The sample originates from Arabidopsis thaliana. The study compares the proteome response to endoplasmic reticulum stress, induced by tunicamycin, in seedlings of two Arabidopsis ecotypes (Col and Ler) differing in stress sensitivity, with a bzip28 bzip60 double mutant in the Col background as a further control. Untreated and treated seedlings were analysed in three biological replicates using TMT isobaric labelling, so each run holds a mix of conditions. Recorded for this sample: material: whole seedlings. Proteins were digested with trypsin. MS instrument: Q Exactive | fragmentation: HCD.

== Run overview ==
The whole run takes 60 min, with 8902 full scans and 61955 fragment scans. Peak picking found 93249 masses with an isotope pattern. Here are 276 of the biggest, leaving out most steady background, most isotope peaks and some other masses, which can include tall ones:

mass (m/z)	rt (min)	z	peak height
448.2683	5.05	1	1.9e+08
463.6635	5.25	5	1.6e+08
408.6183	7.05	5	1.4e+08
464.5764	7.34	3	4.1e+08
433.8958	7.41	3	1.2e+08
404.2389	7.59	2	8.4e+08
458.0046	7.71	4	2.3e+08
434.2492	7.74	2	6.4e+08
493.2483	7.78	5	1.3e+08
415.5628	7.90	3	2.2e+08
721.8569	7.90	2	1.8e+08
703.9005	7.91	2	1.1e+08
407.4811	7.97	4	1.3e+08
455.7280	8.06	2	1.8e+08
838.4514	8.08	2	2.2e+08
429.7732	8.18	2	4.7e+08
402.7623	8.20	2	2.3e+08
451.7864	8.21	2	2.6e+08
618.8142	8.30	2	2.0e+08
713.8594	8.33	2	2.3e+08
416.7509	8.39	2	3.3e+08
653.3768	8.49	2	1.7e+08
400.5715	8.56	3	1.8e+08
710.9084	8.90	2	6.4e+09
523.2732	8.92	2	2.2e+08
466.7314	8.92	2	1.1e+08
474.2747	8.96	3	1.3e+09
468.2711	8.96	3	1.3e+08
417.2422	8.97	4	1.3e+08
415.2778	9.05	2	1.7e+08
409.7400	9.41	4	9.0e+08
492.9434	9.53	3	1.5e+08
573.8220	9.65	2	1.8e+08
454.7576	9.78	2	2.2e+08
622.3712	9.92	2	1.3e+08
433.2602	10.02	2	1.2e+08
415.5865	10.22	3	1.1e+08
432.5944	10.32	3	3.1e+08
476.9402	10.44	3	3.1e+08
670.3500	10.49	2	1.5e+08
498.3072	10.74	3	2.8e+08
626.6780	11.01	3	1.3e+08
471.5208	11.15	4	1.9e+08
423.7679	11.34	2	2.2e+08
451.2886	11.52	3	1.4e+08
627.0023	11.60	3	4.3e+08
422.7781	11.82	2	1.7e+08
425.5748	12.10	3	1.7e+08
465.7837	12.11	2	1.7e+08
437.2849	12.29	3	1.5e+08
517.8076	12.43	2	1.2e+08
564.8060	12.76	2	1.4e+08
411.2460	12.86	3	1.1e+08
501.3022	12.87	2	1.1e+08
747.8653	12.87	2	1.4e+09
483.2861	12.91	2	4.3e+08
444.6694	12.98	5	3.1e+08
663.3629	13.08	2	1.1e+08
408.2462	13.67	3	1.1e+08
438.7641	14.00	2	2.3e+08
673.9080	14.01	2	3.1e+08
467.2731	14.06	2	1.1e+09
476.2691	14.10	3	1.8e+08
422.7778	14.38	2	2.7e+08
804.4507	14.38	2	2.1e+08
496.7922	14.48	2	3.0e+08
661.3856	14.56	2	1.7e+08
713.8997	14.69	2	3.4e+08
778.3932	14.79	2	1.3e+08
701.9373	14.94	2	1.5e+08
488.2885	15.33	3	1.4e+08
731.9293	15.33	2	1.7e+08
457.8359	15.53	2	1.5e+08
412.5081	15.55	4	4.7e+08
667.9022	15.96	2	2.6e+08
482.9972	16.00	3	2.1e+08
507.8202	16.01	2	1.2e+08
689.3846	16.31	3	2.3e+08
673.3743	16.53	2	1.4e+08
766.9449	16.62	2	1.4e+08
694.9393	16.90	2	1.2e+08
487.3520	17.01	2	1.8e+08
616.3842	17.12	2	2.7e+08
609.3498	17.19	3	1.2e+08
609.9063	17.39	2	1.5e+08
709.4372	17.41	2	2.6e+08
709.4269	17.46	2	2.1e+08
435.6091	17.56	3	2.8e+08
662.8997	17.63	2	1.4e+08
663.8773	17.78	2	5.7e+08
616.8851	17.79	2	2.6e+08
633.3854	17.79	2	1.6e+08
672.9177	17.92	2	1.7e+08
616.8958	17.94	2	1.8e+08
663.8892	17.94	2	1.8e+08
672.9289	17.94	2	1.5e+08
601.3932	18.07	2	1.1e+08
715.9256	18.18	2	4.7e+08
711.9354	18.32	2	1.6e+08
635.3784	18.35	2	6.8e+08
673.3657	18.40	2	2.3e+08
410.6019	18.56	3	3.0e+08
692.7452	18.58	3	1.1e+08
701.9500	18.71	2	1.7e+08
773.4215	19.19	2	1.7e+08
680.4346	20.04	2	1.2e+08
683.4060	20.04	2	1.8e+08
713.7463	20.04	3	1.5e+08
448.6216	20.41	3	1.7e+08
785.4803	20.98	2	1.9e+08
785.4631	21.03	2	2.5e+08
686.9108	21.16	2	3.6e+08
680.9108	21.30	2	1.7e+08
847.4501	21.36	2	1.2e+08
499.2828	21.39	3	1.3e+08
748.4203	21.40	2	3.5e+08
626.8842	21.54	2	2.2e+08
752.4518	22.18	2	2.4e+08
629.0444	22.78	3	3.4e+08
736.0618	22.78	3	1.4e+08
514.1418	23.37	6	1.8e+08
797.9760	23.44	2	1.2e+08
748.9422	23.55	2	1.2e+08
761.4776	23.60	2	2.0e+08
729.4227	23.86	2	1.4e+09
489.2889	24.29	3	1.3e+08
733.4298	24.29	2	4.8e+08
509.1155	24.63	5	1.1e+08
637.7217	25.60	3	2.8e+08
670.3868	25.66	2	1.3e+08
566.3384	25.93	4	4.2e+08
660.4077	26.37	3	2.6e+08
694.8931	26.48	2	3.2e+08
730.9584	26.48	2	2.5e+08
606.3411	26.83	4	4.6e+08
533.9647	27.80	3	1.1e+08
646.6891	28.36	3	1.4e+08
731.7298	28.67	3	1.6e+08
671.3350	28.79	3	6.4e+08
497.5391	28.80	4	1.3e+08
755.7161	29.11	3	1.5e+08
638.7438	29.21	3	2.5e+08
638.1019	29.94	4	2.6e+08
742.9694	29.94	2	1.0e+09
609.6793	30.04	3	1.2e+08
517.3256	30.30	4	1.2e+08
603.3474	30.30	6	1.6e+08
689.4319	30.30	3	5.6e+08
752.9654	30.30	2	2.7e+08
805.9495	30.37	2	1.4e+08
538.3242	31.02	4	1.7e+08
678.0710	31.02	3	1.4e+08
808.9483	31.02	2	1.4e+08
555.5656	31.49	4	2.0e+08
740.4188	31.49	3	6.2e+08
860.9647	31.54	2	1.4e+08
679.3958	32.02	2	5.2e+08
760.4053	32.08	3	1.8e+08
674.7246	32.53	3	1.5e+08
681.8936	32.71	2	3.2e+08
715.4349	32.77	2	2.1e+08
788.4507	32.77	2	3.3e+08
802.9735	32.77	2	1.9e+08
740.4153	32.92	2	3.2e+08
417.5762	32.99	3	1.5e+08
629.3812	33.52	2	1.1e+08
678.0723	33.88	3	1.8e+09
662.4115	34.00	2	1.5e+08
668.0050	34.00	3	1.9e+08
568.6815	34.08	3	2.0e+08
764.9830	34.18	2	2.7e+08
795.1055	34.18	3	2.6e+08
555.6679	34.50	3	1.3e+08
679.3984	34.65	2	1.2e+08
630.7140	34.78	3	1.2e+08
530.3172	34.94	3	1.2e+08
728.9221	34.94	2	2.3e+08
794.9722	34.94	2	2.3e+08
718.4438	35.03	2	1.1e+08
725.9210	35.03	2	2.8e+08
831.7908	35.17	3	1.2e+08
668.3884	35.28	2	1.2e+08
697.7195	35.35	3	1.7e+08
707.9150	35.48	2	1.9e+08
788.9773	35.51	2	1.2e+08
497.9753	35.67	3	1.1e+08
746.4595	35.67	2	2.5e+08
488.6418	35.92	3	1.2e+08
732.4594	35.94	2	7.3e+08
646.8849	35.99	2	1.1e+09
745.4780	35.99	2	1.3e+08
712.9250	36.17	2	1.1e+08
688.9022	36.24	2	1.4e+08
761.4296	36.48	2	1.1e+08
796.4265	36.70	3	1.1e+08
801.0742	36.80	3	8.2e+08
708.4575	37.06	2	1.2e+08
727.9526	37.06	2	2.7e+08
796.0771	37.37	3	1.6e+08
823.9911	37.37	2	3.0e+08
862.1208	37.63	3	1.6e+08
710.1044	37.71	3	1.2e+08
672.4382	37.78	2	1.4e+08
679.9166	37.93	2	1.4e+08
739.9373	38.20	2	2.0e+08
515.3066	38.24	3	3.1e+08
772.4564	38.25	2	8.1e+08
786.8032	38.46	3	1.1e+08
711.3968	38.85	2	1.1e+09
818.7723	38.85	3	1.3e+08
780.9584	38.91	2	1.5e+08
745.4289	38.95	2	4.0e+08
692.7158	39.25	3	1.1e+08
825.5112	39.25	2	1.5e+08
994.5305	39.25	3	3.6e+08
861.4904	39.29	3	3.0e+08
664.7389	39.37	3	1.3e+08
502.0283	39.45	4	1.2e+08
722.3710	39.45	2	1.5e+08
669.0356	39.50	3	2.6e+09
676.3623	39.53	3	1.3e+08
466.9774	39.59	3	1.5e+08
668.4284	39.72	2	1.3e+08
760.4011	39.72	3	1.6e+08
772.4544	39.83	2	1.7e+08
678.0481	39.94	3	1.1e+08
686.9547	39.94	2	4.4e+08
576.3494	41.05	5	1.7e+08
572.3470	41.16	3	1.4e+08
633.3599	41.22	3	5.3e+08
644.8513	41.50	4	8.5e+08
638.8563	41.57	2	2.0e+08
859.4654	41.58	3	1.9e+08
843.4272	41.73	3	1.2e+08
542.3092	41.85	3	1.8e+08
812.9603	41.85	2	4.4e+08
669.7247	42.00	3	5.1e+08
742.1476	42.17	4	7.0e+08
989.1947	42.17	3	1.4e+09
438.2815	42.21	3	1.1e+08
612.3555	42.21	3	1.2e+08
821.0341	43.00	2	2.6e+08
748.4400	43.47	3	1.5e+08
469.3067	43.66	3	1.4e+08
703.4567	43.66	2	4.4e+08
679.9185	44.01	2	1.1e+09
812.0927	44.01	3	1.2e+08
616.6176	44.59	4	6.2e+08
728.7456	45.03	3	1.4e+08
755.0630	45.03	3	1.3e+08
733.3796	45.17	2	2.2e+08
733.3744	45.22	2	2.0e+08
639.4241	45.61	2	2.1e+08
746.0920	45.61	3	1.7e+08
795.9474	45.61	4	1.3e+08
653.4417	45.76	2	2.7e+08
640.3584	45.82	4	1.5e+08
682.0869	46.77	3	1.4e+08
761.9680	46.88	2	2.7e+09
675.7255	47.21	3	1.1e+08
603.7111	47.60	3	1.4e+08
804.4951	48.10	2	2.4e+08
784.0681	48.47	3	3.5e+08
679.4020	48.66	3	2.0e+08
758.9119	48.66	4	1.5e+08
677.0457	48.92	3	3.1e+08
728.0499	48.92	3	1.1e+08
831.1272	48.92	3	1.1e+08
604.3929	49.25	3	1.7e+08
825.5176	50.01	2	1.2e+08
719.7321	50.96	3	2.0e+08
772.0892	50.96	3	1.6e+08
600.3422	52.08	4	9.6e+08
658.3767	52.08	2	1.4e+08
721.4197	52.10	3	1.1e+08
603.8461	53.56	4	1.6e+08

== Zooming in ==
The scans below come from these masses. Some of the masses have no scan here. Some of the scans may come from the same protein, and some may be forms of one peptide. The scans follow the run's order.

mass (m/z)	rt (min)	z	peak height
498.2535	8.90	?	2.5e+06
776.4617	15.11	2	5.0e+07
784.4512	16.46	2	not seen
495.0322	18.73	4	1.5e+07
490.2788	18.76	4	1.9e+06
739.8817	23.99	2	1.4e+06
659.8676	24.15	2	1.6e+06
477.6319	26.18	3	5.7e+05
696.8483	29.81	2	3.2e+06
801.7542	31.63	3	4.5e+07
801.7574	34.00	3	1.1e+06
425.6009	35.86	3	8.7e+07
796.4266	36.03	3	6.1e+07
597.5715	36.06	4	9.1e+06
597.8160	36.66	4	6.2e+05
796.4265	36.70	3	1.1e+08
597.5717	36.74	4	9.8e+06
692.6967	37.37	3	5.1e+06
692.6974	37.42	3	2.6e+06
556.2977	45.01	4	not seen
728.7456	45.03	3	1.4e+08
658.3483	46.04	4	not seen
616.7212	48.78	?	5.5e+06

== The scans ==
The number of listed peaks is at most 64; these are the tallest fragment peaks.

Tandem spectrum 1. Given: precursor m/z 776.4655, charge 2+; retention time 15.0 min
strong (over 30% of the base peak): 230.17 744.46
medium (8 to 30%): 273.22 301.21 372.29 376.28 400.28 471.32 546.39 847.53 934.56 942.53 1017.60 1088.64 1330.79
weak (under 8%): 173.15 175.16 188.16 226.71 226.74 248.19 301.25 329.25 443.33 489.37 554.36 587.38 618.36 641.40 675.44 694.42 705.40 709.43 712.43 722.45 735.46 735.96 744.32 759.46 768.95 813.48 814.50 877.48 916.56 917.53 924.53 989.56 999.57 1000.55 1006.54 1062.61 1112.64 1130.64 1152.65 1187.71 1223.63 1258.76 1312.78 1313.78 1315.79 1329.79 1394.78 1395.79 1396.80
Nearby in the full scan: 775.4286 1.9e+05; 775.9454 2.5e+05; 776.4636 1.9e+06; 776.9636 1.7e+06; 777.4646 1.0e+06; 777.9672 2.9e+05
Identified fragments:
230.17	whole tag
273.22	a_1
301.21	b_1
372.29	a_2
376.28	y_1
400.28	b_2
443.33	a_3
471.32	b_3
489.37	y_2
546.39	y_3
554.36	b_4-CH4SO
618.36	b_4
641.40	b_5-CH4SO
675.44	y_4
705.40	b_5
712.43	b_6-CH4SO
744.46	p-CH4SO^2
759.46	y_5-NH3
813.48	b_7-CH4SO
814.50	b_7-CH4SO M+1
847.53	y_6
877.48	b_7
916.56	y_7-H2O
917.53	y_7-NH3
934.56	y_7
942.53	b_8-CH4SO
999.57	b_9-CH4SO
1000.55	b_9-CH4SO M+1
1006.54	b_8
1017.60	y_8-CH4SO
1088.64	y_9-CH4SO
1112.64	b_10-CH4SO
1187.71	y_10-CH4SO
Candidate: [TMT6plex]-AVAM[Oxidation]SATEGLK[TMT6plex], fairly high

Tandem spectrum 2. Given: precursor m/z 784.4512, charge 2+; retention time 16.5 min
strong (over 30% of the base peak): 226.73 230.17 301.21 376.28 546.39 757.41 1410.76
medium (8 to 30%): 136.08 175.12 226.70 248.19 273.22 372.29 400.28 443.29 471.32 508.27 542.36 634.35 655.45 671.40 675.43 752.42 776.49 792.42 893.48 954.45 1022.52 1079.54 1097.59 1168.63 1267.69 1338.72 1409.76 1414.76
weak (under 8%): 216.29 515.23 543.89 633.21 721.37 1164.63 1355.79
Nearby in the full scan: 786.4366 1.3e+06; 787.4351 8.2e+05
Relative to scan 1, the neutral mass is about 15.97 Da heavier. The peaks in common include that scan's b_1, b_2, b_3, y_1, y_3 and y_4. Shifted by that mass: scan 1's b_5 to 721.37, b_8 to 1022.52.
Identified fragments:
230.17	whole tag
273.22	a_1
301.21	b_1
372.29	a_2
376.28	y_1
400.28	b_2
471.32	b_3
546.39	y_3
634.35	b_4
675.43	y_4
721.37	b_5
776.49	y_5
792.42	b_6
893.48	b_7
1022.52	b_8
1079.54	b_9
1097.59	y_8
1168.63	y_9
1267.69	y_10
Candidate: [TMT6plex]-AVAM[Dioxidation]SATEGLK[TMT6plex], fairly high

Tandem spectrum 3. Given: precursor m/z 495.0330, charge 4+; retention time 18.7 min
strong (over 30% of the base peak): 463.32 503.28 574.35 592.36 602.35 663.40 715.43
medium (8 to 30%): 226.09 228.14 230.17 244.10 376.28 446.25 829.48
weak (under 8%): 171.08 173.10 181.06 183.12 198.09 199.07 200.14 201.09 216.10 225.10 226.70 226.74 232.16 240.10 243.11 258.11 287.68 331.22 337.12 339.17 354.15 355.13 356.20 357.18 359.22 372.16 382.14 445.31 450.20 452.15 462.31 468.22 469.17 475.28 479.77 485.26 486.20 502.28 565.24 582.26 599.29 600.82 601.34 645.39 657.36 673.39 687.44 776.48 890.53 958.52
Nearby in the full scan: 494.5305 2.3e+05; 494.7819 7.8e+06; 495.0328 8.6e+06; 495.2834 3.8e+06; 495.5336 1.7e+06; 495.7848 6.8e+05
Identified fragments:
173.10	internal-AE-CO
200.14	internal-IN-CO
201.09	internal-AE
216.10	internal-NE-CO
226.09	internal-NE-H2O
228.14	internal-IN
230.17	whole tag
232.16	y_2^2
240.10	internal-EQ-H2O
243.11	internal-QN
244.10	internal-NE
258.11	internal-EQ
287.68	y_3-H2O^2
331.22	a_1
339.17	internal-INE-H2O
354.15	internal-NEQ-H2O
356.20	internal-QNL
357.18	internal-INE
359.22	b_1
372.16	internal-NEQ
376.28	y_1
445.31	y_2-H2O
446.25	b_2
463.32	y_2
475.28	a_3
486.20	internal-NEQN
503.28	b_3
574.35	y_3-H2O
592.36	y_3
602.35	b_4
645.39	y_4-H2O
663.40	y_4
687.44	a_5
715.43	b_5
776.48	y_5
829.48	b_6
890.53	y_6
958.52	b_7
Candidate: [TMT6plex]-ESGVINEQNLAESK[TMT6plex] via the M+1 peak, low; or [TMT6plex]-ESGVINEQNIAESK[TMT6plex] via the M+1 peak, low

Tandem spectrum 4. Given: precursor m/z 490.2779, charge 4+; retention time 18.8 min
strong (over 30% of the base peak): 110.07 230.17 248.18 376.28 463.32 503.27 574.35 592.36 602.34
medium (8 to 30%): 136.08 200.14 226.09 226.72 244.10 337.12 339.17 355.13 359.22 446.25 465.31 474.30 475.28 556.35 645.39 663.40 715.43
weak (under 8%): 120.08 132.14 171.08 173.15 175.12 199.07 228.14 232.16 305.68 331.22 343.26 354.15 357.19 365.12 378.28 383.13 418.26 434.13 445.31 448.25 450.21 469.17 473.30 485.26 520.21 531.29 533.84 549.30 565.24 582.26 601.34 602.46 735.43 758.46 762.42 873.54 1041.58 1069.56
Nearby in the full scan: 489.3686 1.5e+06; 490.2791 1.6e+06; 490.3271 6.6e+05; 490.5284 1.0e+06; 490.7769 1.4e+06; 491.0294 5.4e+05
Identified fragments: none made
Candidate: no reliable match

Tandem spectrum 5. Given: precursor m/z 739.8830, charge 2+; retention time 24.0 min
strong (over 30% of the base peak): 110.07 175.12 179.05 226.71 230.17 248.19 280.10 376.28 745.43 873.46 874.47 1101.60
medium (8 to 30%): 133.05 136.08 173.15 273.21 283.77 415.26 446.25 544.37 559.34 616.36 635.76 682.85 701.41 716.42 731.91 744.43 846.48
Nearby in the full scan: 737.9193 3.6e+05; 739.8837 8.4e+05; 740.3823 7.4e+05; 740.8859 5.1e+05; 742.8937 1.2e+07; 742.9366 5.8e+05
Identified fragments:
133.05	immonium C(cam)
179.05	y_1
230.17	whole tag
280.10	y_2
446.25	b_2
559.34	b_3
616.36	b_4
716.42	a_5
744.43	b_5
873.46	b_6
874.47	b_6 M+1
Candidate: [TMT6plex]-DTLGQEINVTC[Carbamidomethyl], high

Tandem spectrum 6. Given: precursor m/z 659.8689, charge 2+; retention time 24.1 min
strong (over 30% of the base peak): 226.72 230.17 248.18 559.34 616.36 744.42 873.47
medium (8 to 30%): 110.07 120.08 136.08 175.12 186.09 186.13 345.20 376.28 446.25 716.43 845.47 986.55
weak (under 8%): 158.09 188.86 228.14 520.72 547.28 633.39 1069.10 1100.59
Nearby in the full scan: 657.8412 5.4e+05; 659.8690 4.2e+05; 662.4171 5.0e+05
Relative to scan 5, this peptide measures about 160.03 Da lighter. Shared peaks include that scan's b_2, b_3, b_4, b_5 and b_6.
Identified fragments:
230.17	whole tag
345.20	b_1
446.25	b_2
559.34	b_3
616.36	b_4
716.43	a_5
744.42	b_5
845.47	a_6
873.47	b_6
986.55	b_7
1100.59	b_8
Candidate: [TMT6plex]-DTLGQEINVT, high

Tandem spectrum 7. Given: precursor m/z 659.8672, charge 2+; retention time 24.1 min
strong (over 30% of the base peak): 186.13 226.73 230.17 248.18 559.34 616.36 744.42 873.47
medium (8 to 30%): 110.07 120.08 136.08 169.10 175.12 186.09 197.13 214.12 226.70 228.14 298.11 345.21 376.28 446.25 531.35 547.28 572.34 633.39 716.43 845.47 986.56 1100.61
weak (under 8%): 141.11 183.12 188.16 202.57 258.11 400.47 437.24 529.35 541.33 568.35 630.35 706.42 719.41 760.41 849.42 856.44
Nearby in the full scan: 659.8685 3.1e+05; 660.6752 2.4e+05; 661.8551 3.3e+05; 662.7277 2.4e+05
The same precursor as scan 6 and at about the same time. The peaks in common include that scan's b_1, b_2, b_3, b_4, b_5, b_6, b_7 and b_8.
Identified fragments:
230.17	whole tag
345.21	b_1
446.25	b_2
531.35	a_3
541.33	b_3-H2O
559.34	b_3
616.36	b_4
716.43	a_5
744.42	b_5
760.41	y_7
845.47	a_6
856.44	b_6-NH3
873.47	b_6
986.56	b_7
1100.61	b_8
Candidate: [TMT6plex]-DTLGQEINVT, high

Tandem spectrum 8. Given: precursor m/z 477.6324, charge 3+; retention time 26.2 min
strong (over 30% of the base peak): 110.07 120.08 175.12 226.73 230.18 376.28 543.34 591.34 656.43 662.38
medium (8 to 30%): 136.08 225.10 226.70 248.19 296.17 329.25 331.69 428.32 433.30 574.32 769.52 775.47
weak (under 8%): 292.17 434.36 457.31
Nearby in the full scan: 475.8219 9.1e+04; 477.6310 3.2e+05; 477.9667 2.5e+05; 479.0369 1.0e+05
Identified fragments:
136.08	immonium Y
175.12	y_1
230.18	whole tag
296.17	y_4^2
329.25	b_1
331.69	y_5^2
428.32	b_2
543.34	b_3
574.32	y_4-NH3
591.34	y_4
656.43	b_4
662.38	y_5
769.52	b_5
775.47	y_6
Candidate: [TMT6plex]-VVDLLAPYRR, high

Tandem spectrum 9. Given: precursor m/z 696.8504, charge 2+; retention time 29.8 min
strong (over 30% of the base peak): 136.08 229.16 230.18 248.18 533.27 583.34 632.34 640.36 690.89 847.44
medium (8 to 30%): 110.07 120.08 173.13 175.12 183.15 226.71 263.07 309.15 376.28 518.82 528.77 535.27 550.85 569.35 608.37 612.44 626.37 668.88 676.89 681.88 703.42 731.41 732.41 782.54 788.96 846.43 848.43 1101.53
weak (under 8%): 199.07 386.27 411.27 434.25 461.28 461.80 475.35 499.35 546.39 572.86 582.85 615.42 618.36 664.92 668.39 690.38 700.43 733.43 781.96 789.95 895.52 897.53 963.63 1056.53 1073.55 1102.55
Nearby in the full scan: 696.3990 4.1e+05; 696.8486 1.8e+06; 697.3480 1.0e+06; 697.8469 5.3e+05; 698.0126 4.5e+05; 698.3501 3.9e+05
Identified fragments:
229.16	y_2
230.18	whole tag
533.27	b_3
632.34	b_4
703.42	a_5
731.41	b_5
846.43	b_6
Candidate: [TMT6plex]-GMDVVDM[Oxidation]GNPL, high

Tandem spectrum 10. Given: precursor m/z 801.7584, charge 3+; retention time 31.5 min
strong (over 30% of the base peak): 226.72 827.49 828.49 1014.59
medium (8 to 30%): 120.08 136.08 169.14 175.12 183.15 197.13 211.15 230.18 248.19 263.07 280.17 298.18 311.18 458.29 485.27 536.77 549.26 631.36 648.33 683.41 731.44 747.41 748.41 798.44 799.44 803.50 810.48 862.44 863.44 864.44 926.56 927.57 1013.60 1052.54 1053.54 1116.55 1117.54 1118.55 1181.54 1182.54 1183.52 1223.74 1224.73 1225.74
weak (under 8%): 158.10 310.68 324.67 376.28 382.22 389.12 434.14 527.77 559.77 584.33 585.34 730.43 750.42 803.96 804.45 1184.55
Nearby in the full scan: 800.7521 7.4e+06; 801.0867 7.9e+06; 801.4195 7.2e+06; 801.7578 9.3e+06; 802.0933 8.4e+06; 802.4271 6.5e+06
Identified fragments:
158.10	y_1-NH3
175.12	y_1
230.18	whole tag
280.17	internal-PLS-H2O
298.18	internal-PLS
311.18	internal-PVGG
382.22	internal-GNPL
434.14	internal-DM[Oxidation]GN
485.27	b_3-CH4SO
549.26	b_3
584.33	b_4-CH4SO
631.36	y_7
648.33	b_4
683.41	b_5-CH4SO
730.43	y_8
747.41	b_5
798.44	b_6-CH4SO
810.48	y_9-NH3
827.49	y_9
862.44	b_6
926.56	y_10
1013.60	y_11
1116.55	b_9-CH4SO
1223.74	y_13
Candidate: [TMT6plex]-GM[Oxidation]DVVDM[Oxidation]GNPLSVPVGGATLGR, high

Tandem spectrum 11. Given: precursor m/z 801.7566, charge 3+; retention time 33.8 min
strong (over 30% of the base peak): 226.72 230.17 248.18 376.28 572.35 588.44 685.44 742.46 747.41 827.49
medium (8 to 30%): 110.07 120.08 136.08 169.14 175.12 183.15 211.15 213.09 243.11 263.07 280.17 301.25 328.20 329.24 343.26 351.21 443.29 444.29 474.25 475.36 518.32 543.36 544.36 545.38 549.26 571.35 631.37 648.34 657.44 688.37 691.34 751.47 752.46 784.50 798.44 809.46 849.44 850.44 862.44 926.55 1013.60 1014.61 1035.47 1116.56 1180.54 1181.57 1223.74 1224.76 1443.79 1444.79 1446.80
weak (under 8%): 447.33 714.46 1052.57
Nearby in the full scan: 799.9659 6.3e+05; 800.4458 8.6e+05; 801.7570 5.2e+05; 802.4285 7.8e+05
Same precursor as scan 10, but 2 min later. Recurring here: scan 10's b_4, b_5, b_6, y_1, y_7, y_9, y_11 and y_13.
Identified fragments:
175.12	y_1
230.17	whole tag
549.26	b_3
631.37	y_7
648.34	b_4
747.41	b_5
798.44	b_6-CH4SO
827.49	y_9
862.44	b_6
1013.60	y_11
1014.61	y_11 M+1
1116.56	b_9-CH4SO
1180.54	b_9
1181.57	b_9 M+1
1223.74	y_13
1224.76	y_13 M+1
Candidate: [TMT6plex]-GM[Oxidation]DVVDM[Oxidation]GNPLSVPVGGATLGR, fairly high

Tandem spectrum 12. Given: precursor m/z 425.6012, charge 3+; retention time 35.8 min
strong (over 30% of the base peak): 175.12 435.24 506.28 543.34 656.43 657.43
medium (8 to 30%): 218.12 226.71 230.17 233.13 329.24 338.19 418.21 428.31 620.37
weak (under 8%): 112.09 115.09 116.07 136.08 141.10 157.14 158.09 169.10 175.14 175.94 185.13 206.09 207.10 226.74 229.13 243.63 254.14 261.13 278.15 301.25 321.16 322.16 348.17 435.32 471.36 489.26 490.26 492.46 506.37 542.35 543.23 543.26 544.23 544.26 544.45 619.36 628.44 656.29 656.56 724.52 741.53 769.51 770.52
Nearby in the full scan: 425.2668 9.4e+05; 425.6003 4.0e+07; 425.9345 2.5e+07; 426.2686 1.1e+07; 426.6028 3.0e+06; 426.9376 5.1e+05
Compared with scan 8, the neutral mass is about 156.09 Da lighter. Shared peaks include that scan's b_1, b_2, b_3, b_4, b_5 and y_1. Shifted by that mass, divided by the ion's charge: scan 8's y_4 to 435.24 (y_3 here), y_4^2 to 218.12 (y_3^2 here), y_5 to 506.28 (y_4 here), y_6 to 619.36 (y_5 here).
Identified fragments:
112.09	immonium R-NH3
136.08	immonium Y
141.10	internal-AP-CO
157.14	internal-LA-CO
158.09	y_1-NH3
169.10	internal-AP
175.12	y_1
185.13	internal-LA
218.12	y_3^2
230.17	whole tag
233.13	internal-PY-CO
261.13	internal-PY
301.25	a_1
321.16	y_2-NH3
322.16	y_2-NH3 M+1
329.24	b_1
338.19	y_2
418.21	y_3-NH3
428.31	b_2
435.24	y_3
489.26	y_4-NH3
506.28	y_4
543.34	b_3
619.36	y_5
628.44	a_4
656.43	b_4
769.51	b_5
Candidate: [TMT6plex]-VVDLLAPYR, high

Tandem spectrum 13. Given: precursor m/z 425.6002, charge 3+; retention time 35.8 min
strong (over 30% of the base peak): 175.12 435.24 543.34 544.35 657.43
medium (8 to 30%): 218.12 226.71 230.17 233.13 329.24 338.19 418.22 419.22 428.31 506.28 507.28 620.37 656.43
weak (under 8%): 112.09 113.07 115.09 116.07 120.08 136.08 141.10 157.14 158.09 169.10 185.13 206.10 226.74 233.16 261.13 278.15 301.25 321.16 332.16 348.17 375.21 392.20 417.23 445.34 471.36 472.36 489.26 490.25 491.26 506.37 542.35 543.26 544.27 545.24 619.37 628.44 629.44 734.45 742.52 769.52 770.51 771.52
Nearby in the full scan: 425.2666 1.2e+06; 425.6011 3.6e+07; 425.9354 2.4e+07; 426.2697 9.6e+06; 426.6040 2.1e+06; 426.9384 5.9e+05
The same precursor as scan 12 and at about the same time. Shared peaks include scan 12's b_3, b_4, y_1, y_2, y_3, y_3^2, y_4 and y_5.
Identified fragments:
112.09	immonium R-NH3
136.08	immonium Y
141.10	internal-AP-CO
157.14	internal-LA-CO
158.09	y_1-NH3
169.10	internal-AP
175.12	y_1
185.13	internal-LA
218.12	y_3^2
230.17	whole tag
233.13	internal-PY-CO
261.13	internal-PY
301.25	a_1
321.16	y_2-NH3
329.24	b_1
332.16	internal-APY
338.19	y_2
417.23	y_3-H2O
418.22	y_3-NH3
428.31	b_2
435.24	y_3
506.28	y_4
543.34	b_3
619.37	y_5
628.44	a_4
656.43	b_4
Candidate: [TMT6plex]-VVDLLAPYR, high

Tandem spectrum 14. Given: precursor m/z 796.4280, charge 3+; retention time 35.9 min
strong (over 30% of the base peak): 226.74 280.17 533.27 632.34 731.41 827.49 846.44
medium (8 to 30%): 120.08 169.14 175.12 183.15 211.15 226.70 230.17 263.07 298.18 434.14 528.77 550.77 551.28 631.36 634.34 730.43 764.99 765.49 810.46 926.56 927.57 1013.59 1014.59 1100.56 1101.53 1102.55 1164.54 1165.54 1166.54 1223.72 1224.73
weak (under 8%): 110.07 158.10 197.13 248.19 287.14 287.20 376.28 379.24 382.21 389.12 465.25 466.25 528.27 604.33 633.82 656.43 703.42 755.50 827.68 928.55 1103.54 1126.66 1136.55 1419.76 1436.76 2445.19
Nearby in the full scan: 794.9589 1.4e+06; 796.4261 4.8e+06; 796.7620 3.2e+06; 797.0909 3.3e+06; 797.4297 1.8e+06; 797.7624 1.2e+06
Against scan 11, the neutral mass is about 15.99 Da lighter. The peaks in common include scan 11's y_1, y_7, y_9, y_11 and y_13. Moved by the same mass: scan 11's b_3 to 533.27, b_4 to 632.34, b_5 to 731.41, b_6 to 846.44, b_9 to 1164.54.
Identified fragments:
158.10	y_1-NH3
169.14	internal-VP-CO
175.12	y_1
183.15	internal-PL-CO
197.13	internal-VP
211.15	internal-PL
230.17	whole tag
263.07	internal-DM[Oxidation]
280.17	internal-PLS-H2O
287.14	internal-GGAT
287.20	b_1
298.18	internal-PLS
382.21	internal-GNPL
434.14	internal-DM[Oxidation]GN
533.27	b_3
604.33	a_4
631.36	y_7
632.34	b_4
703.42	a_5
730.43	y_8
731.41	b_5
810.46	y_9-NH3
827.49	y_9
846.44	b_6
926.56	y_10
1013.59	y_11
1014.59	y_11 M+1
1126.66	y_12
1136.55	a_9
1164.54	b_9
1223.72	y_13
Candidate: [TMT6plex]-GMDVVDM[Oxidation]GNPLSVPVGGATLGR, high

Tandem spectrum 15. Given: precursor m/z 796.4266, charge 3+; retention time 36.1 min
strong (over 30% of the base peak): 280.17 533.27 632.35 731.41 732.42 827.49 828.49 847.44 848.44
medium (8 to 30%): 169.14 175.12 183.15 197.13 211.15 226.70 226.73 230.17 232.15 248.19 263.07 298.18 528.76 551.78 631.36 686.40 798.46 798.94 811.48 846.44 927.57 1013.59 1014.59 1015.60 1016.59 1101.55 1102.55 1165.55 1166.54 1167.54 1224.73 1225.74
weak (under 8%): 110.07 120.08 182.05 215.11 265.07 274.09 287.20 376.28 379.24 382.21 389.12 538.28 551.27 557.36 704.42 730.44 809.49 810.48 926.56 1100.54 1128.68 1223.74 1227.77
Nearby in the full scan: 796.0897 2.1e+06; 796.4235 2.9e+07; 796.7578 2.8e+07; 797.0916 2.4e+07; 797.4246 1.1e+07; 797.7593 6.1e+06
Same precursor as scan 14 and at about the same time. Recurring here: scan 14's b_6, y_1, y_7, y_8, y_9, y_10, y_11 and y_13.
Identified fragments:
175.12	y_1
230.17	whole tag
232.15	y_2
280.17	internal-PLS-H2O
287.20	b_1
298.18	internal-PLS
382.21	internal-GNPL
533.27	b_3
631.36	y_7
632.35	b_4
730.44	y_8
731.41	b_5
809.49	y_9-H2O
827.49	y_9
846.44	b_6
926.56	y_10
1013.59	y_11
1100.54	b_9-CH4SO
1223.74	y_13
Candidate: [TMT6plex]-GMDVVDM[Oxidation]GNPLSVPVGGATLGR, high

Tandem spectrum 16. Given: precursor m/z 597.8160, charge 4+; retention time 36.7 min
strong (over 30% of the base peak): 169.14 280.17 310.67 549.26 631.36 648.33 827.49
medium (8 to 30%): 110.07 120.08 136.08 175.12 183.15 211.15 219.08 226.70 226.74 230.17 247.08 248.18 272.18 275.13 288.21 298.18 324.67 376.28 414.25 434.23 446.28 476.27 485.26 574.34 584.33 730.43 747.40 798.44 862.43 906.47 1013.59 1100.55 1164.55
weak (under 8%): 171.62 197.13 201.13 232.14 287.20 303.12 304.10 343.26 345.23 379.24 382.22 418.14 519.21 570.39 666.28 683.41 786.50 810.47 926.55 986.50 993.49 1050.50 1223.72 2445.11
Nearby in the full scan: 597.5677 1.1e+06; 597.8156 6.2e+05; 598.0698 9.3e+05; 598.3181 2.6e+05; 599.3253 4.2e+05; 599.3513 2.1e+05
Identified fragments:
169.14	internal-VP-CO
175.12	y_1
183.15	internal-PL-CO
197.13	internal-VP
201.13	internal-LS
211.15	internal-PL
219.08	internal-DM-CO
230.17	whole tag
232.14	y_2
247.08	internal-DM
280.17	internal-PLS-H2O
287.20	b_1
298.18	internal-PLS
303.12	internal-MGN
304.10	internal-DMG
345.23	y_3
382.22	internal-GNPL
414.25	y_9^2
418.14	internal-DMGN
434.23	b_2
446.28	y_4
485.26	b_3-CH4SO
549.26	b_3
574.34	y_6
584.33	b_4-CH4SO
631.36	y_7
648.33	b_4
683.41	b_5-CH4SO
730.43	y_8
747.40	b_5
798.44	b_6-CH4SO
810.47	y_9-NH3
827.49	y_9
862.43	b_6
926.55	y_10
986.50	b_8-CH4SO
993.49	b_7
1013.59	y_11
1050.50	b_8
1100.55	b_9-CH4SO
1164.55	b_9
1223.72	y_13
Candidate: [TMT6plex]-GM[Oxidation]DVVDMGNPLSVPVGGATLGR via the M+1 peak, low; or [TMT6plex]-GM[Oxidation]DVVDMGN[Deamidated]PLSVPVGGATLGR, very low

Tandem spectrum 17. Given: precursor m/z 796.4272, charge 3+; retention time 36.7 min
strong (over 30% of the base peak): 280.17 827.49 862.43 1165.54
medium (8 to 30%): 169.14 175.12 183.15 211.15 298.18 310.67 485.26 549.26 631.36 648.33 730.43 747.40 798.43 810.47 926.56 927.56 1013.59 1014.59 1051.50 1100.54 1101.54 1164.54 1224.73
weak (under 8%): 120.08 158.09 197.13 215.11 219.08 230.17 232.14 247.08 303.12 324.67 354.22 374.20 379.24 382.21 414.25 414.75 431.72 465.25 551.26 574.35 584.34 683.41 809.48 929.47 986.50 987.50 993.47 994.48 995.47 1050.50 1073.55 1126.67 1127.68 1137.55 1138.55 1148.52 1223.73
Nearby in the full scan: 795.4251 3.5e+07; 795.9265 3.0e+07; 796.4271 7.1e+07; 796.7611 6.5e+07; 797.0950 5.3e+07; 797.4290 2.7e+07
The same precursor as scan 15. A modification may sit on another residue here, which would move the fragments between the two sites. Recurring here: scan 15's y_1, y_2, y_7, y_8, y_9, y_10, y_11 and y_13.
Identified fragments:
158.09	y_1-NH3
169.14	internal-VP-CO
175.12	y_1
183.15	internal-PL-CO
197.13	internal-VP
211.15	internal-PL
215.11	internal-DV
219.08	internal-DM-CO
230.17	whole tag
232.14	y_2
247.08	internal-DM
280.17	internal-PLS-H2O
298.18	internal-PLS
303.12	internal-MGN
382.21	internal-GNPL
414.25	y_9^2
485.26	b_3-CH4SO
549.26	b_3
574.35	y_6
584.34	b_4-CH4SO
631.36	y_7
648.33	b_4
683.41	b_5-CH4SO
730.43	y_8
747.40	b_5
798.43	b_6-CH4SO
809.48	y_9-H2O
827.49	y_9
862.43	b_6
926.56	y_10
927.56	y_10 M+1
929.47	b_7-CH4SO
986.50	b_8-CH4SO
987.50	b_8-CH4SO M+1
993.47	b_7
1013.59	y_11
1014.59	y_11 M+1
1050.50	b_8
1100.54	b_9-CH4SO
1126.67	y_12
1164.54	b_9
1223.73	y_13
Candidate: [TMT6plex]-GM[Oxidation]DVVDMGNPLSVPVGGATLGR, high

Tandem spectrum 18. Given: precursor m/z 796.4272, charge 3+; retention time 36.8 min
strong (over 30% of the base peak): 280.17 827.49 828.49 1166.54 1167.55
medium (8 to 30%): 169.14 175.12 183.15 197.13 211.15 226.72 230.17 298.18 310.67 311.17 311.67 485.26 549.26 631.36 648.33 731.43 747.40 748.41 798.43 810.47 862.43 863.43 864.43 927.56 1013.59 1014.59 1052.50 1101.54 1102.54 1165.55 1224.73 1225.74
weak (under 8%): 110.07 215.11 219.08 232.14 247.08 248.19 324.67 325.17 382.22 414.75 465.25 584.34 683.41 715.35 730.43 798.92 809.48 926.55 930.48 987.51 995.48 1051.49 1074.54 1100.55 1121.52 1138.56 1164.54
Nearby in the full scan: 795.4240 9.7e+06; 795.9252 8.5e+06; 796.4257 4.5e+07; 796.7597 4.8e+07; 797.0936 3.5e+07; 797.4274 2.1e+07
Same precursor as scan 17 and at about the same time. The peaks in common include scan 17's b_9, y_1, y_2, y_7, y_8, y_9, y_10 and y_11.
Identified fragments:
175.12	y_1
230.17	whole tag
232.14	y_2
280.17	internal-PLS-H2O
298.18	internal-PLS
311.17	internal-PVGG
382.22	internal-GNPL
485.26	b_3-CH4SO
549.26	b_3
584.34	b_4-CH4SO
631.36	y_7
648.33	b_4
683.41	b_5-CH4SO
730.43	y_8
747.40	b_5
798.43	b_6-CH4SO
809.48	y_9-H2O
827.49	y_9
862.43	b_6
926.55	y_10
1013.59	y_11
1100.55	b_9-CH4SO
1164.54	b_9
Candidate: [TMT6plex]-GM[Oxidation]DVVDMGNPLSVPVGGATLGR, high

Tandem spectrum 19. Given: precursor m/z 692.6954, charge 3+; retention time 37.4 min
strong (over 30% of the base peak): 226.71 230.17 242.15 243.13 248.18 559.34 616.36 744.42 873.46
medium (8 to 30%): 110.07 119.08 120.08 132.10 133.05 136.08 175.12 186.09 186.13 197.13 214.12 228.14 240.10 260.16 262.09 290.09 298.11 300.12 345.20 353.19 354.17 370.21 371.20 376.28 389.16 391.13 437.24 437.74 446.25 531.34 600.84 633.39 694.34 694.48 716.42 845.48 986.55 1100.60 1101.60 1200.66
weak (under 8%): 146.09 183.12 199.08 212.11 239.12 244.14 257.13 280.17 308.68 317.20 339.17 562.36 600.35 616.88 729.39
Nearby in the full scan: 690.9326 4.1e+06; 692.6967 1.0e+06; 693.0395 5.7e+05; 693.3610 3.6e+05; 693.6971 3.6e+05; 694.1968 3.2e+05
Relative to scan 5, the neutral mass is about 597.31 Da heavier. Shared peaks include that scan's b_2, b_3, b_4, b_5 and b_6.
Identified fragments:
132.10	y_1
133.05	immonium C(cam)
230.17	whole tag
242.15	y_2-H2O
243.13	y_2-NH3
244.14	y_2-NH3 M+1
260.16	y_2
345.20	b_1
353.19	internal-QEI-H2O
370.21	y_3-H2O
371.20	internal-QEI
389.16	internal-C[Carbamidomethyl]EV
391.13	internal-TC[Carbamidomethyl]E
446.25	b_2
531.34	a_3
559.34	b_3
616.36	b_4
716.42	a_5
744.42	b_5
845.48	a_6
873.46	b_6
986.55	b_7
1100.60	b_8
Candidate: [TMT6plex]-DTLGQEINVTC[Carbamidomethyl]EVQQL, fairly high

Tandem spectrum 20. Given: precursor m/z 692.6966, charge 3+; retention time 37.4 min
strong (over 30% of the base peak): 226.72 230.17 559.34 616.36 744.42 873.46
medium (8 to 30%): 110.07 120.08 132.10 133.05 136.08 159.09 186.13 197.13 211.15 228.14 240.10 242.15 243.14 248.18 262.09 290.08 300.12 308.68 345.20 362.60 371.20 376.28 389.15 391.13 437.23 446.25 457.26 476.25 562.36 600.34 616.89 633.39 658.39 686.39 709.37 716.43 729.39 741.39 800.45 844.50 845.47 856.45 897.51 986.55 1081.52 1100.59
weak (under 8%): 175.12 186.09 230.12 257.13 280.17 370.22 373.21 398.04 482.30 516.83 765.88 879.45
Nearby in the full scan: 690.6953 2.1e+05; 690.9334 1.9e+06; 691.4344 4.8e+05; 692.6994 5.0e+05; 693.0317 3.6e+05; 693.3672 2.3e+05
Same precursor as scan 19 and at about the same time. The peaks in common include scan 19's b_2, b_3, b_4, b_5, b_6, b_7, b_8 and y_1.
Identified fragments:
132.10	y_1
133.05	immonium C(cam)
230.17	whole tag
242.15	y_2-H2O
243.14	y_2-NH3
345.20	b_1
370.22	y_3-H2O
371.20	y_3-NH3
389.15	internal-C[Carbamidomethyl]EV
391.13	internal-TC[Carbamidomethyl]E
446.25	b_2
559.34	b_3
616.36	b_4
716.43	a_5
744.42	b_5
845.47	a_6
873.46	b_6
986.55	b_7
1100.59	b_8
Candidate: [TMT6plex]-DTLGQEINVTC[Carbamidomethyl]EVQQL, fairly high

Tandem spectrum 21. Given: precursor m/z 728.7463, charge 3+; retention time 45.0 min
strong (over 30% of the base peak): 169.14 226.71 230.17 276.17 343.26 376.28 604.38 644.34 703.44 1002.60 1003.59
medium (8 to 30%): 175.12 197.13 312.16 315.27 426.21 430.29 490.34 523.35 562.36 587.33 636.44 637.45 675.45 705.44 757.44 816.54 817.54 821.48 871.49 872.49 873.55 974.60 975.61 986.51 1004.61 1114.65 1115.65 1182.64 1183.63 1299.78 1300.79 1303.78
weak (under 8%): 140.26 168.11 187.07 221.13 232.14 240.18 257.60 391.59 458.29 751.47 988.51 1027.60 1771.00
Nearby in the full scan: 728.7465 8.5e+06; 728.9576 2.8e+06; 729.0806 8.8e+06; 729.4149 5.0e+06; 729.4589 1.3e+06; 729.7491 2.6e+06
Identified fragments:
169.14	internal-PV-CO
175.12	y_1
187.07	internal-GE
197.13	internal-PV
230.17	whole tag
276.17	y_2
312.16	internal-PVD
315.27	a_1
343.26	b_1
426.21	internal-PVDN
490.34	b_2
587.33	y_5
604.38	b_3
644.34	y_6
675.45	a_4
703.44	b_4
757.44	y_7
816.54	b_5
817.54	b_5 M+1
871.49	y_8
872.49	y_8 M+1
873.55	b_6
974.60	a_7
986.51	y_9
1002.60	b_7
1003.59	b_7 M+1
1182.64	y_11
Candidate: [TMT6plex]-IFNVLGEPVDNLGPVDTR, high

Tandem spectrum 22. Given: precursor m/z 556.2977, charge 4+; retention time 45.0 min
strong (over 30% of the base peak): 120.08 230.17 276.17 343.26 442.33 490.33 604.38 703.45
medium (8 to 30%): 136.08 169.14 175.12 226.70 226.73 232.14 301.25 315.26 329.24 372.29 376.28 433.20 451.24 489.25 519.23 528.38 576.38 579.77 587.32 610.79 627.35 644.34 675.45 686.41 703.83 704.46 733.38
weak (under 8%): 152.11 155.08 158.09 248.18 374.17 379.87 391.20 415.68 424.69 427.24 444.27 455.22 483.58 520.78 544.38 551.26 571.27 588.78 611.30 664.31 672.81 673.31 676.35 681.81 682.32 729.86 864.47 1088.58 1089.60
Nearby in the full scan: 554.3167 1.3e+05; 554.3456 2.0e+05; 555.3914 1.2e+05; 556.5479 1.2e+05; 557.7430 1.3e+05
Relative to scan 21, this peptide measures about 37.94 Da heavier. The peaks in common include that scan's b_1, b_2, b_3, b_4, y_1, y_2, y_5 and y_6.
Identified fragments:
120.08	immonium F
155.08	internal-GP
158.09	y_1-NH3
175.12	y_1
230.17	whole tag
276.17	y_2
315.26	a_1
343.26	b_1
374.17	y_3-NH3
391.20	y_3
427.24	y_8-H2O^2
490.33	b_2
576.38	a_3
587.32	y_5
604.38	b_3
610.79	y_11^2
611.30	y_11^2 M+1
644.34	y_6
675.45	a_4
703.45	b_4
703.83	y_13^2
704.46	b_4 M+1
Candidate: [TMT6plex]-IFNVLGEPVDNLGPVDTR + a calcium ion in place of two protons (+37.947 Da) (site open), fairly high

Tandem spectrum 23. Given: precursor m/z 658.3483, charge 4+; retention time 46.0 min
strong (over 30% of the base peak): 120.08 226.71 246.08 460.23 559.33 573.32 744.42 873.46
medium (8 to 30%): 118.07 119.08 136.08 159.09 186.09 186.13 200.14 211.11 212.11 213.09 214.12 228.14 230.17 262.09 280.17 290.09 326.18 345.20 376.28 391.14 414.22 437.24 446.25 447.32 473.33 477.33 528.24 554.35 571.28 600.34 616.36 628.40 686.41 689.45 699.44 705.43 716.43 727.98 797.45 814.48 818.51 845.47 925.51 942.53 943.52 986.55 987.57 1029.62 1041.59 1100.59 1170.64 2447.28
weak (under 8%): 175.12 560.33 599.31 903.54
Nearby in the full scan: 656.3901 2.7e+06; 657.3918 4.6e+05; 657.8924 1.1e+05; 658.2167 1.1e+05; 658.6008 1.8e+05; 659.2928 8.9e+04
Against scan 20, the neutral mass is about 554.30 Da heavier. Shared peaks include that scan's b_1, b_2, b_3, b_4, b_5, b_6, b_7 and b_8. Moved by the same mass: that scan's y_1 to 686.41 (y_6 here).
Identified fragments:
175.12	y_1
230.17	whole tag
345.20	b_1
391.14	internal-TC[Carbamidomethyl]E
446.25	b_2
460.23	y_4
559.33	b_3
560.33	b_3 M+1
573.32	y_5
616.36	b_4
686.41	y_6
716.43	a_5
744.42	b_5
797.45	y_7-NH3
814.48	y_7
845.47	a_6
873.46	b_6
942.53	y_8
943.52	y_8 M+1
986.55	b_7
987.57	b_7 M+1
1041.59	y_9
1100.59	b_8
1170.64	y_10
Candidate: [TMT6plex]-DTLGQEINVTC[Carbamidomethyl]EVQQLLGNNR, high

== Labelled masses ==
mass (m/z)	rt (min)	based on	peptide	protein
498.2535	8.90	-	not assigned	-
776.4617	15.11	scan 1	[TMT6plex]-AVAM[Oxidation]SATEGLK[TMT6plex]	atpB
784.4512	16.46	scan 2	[TMT6plex]-AVAM[Dioxidation]SATEGLK[TMT6plex]	atpB
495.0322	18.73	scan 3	[TMT6plex]-ESGVINEQNLAESK[TMT6plex] via the M+1 peak (I or L uncertain)	atpB
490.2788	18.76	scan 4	not assigned	-
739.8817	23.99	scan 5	[TMT6plex]-DTLGQEINVTC[Carbamidomethyl]	atpB
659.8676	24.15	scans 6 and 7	[TMT6plex]-DTLGQEINVT	atpB
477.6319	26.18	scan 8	[TMT6plex]-VVDLLAPYRR	atpB
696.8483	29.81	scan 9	[TMT6plex]-GMDVVDM[Oxidation]GNPL	atpB
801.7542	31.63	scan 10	[TMT6plex]-GM[Oxidation]DVVDM[Oxidation]GNPLSVPVGGATLGR	atpB
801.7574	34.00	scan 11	[TMT6plex]-GM[Oxidation]DVVDM[Oxidation]GNPLSVPVGGATLGR	atpB
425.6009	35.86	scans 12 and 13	[TMT6plex]-VVDLLAPYR	atpB
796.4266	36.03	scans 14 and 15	[TMT6plex]-GMDVVDM[Oxidation]GNPLSVPVGGATLGR	atpB
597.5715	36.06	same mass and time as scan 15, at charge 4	[TMT6plex]-GMDVVDM[Oxidation]GNPLSVPVGGATLGR	atpB
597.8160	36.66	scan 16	[TMT6plex]-GM[Oxidation]DVVDMGNPLSVPVGGATLGR via the M+1 peak (uncertain)	atpB
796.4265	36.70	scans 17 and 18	[TMT6plex]-GM[Oxidation]DVVDMGNPLSVPVGGATLGR	atpB
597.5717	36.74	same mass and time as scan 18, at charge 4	[TMT6plex]-GM[Oxidation]DVVDMGNPLSVPVGGATLGR	atpB
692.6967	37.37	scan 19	[TMT6plex]-DTLGQEINVTC[Carbamidomethyl]EVQQL	atpB
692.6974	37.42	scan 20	[TMT6plex]-DTLGQEINVTC[Carbamidomethyl]EVQQL	atpB
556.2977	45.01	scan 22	[TMT6plex]-IFNVLGEPVDNLGPVDTR + a calcium ion in place of two protons (+37.947 Da) (site open)	atpB
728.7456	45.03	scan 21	[TMT6plex]-IFNVLGEPVDNLGPVDTR	atpB
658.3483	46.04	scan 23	[TMT6plex]-DTLGQEINVTC[Carbamidomethyl]EVQQLLGNNR	atpB
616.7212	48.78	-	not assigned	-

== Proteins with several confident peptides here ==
- Scans 1, 2, 3, 5, 6, 7, 8, 9, 10, 11, 12, 13, 14, 15, 16, 17, 18, 19, 20, 21, 22 and 23: 11 peptides of ATP synthase subunit beta, chloroplastic (atpB, P19366). These scans cover residues 53-73, 76-86, 88-127, 155-164 and 218-231 of its 498 residues.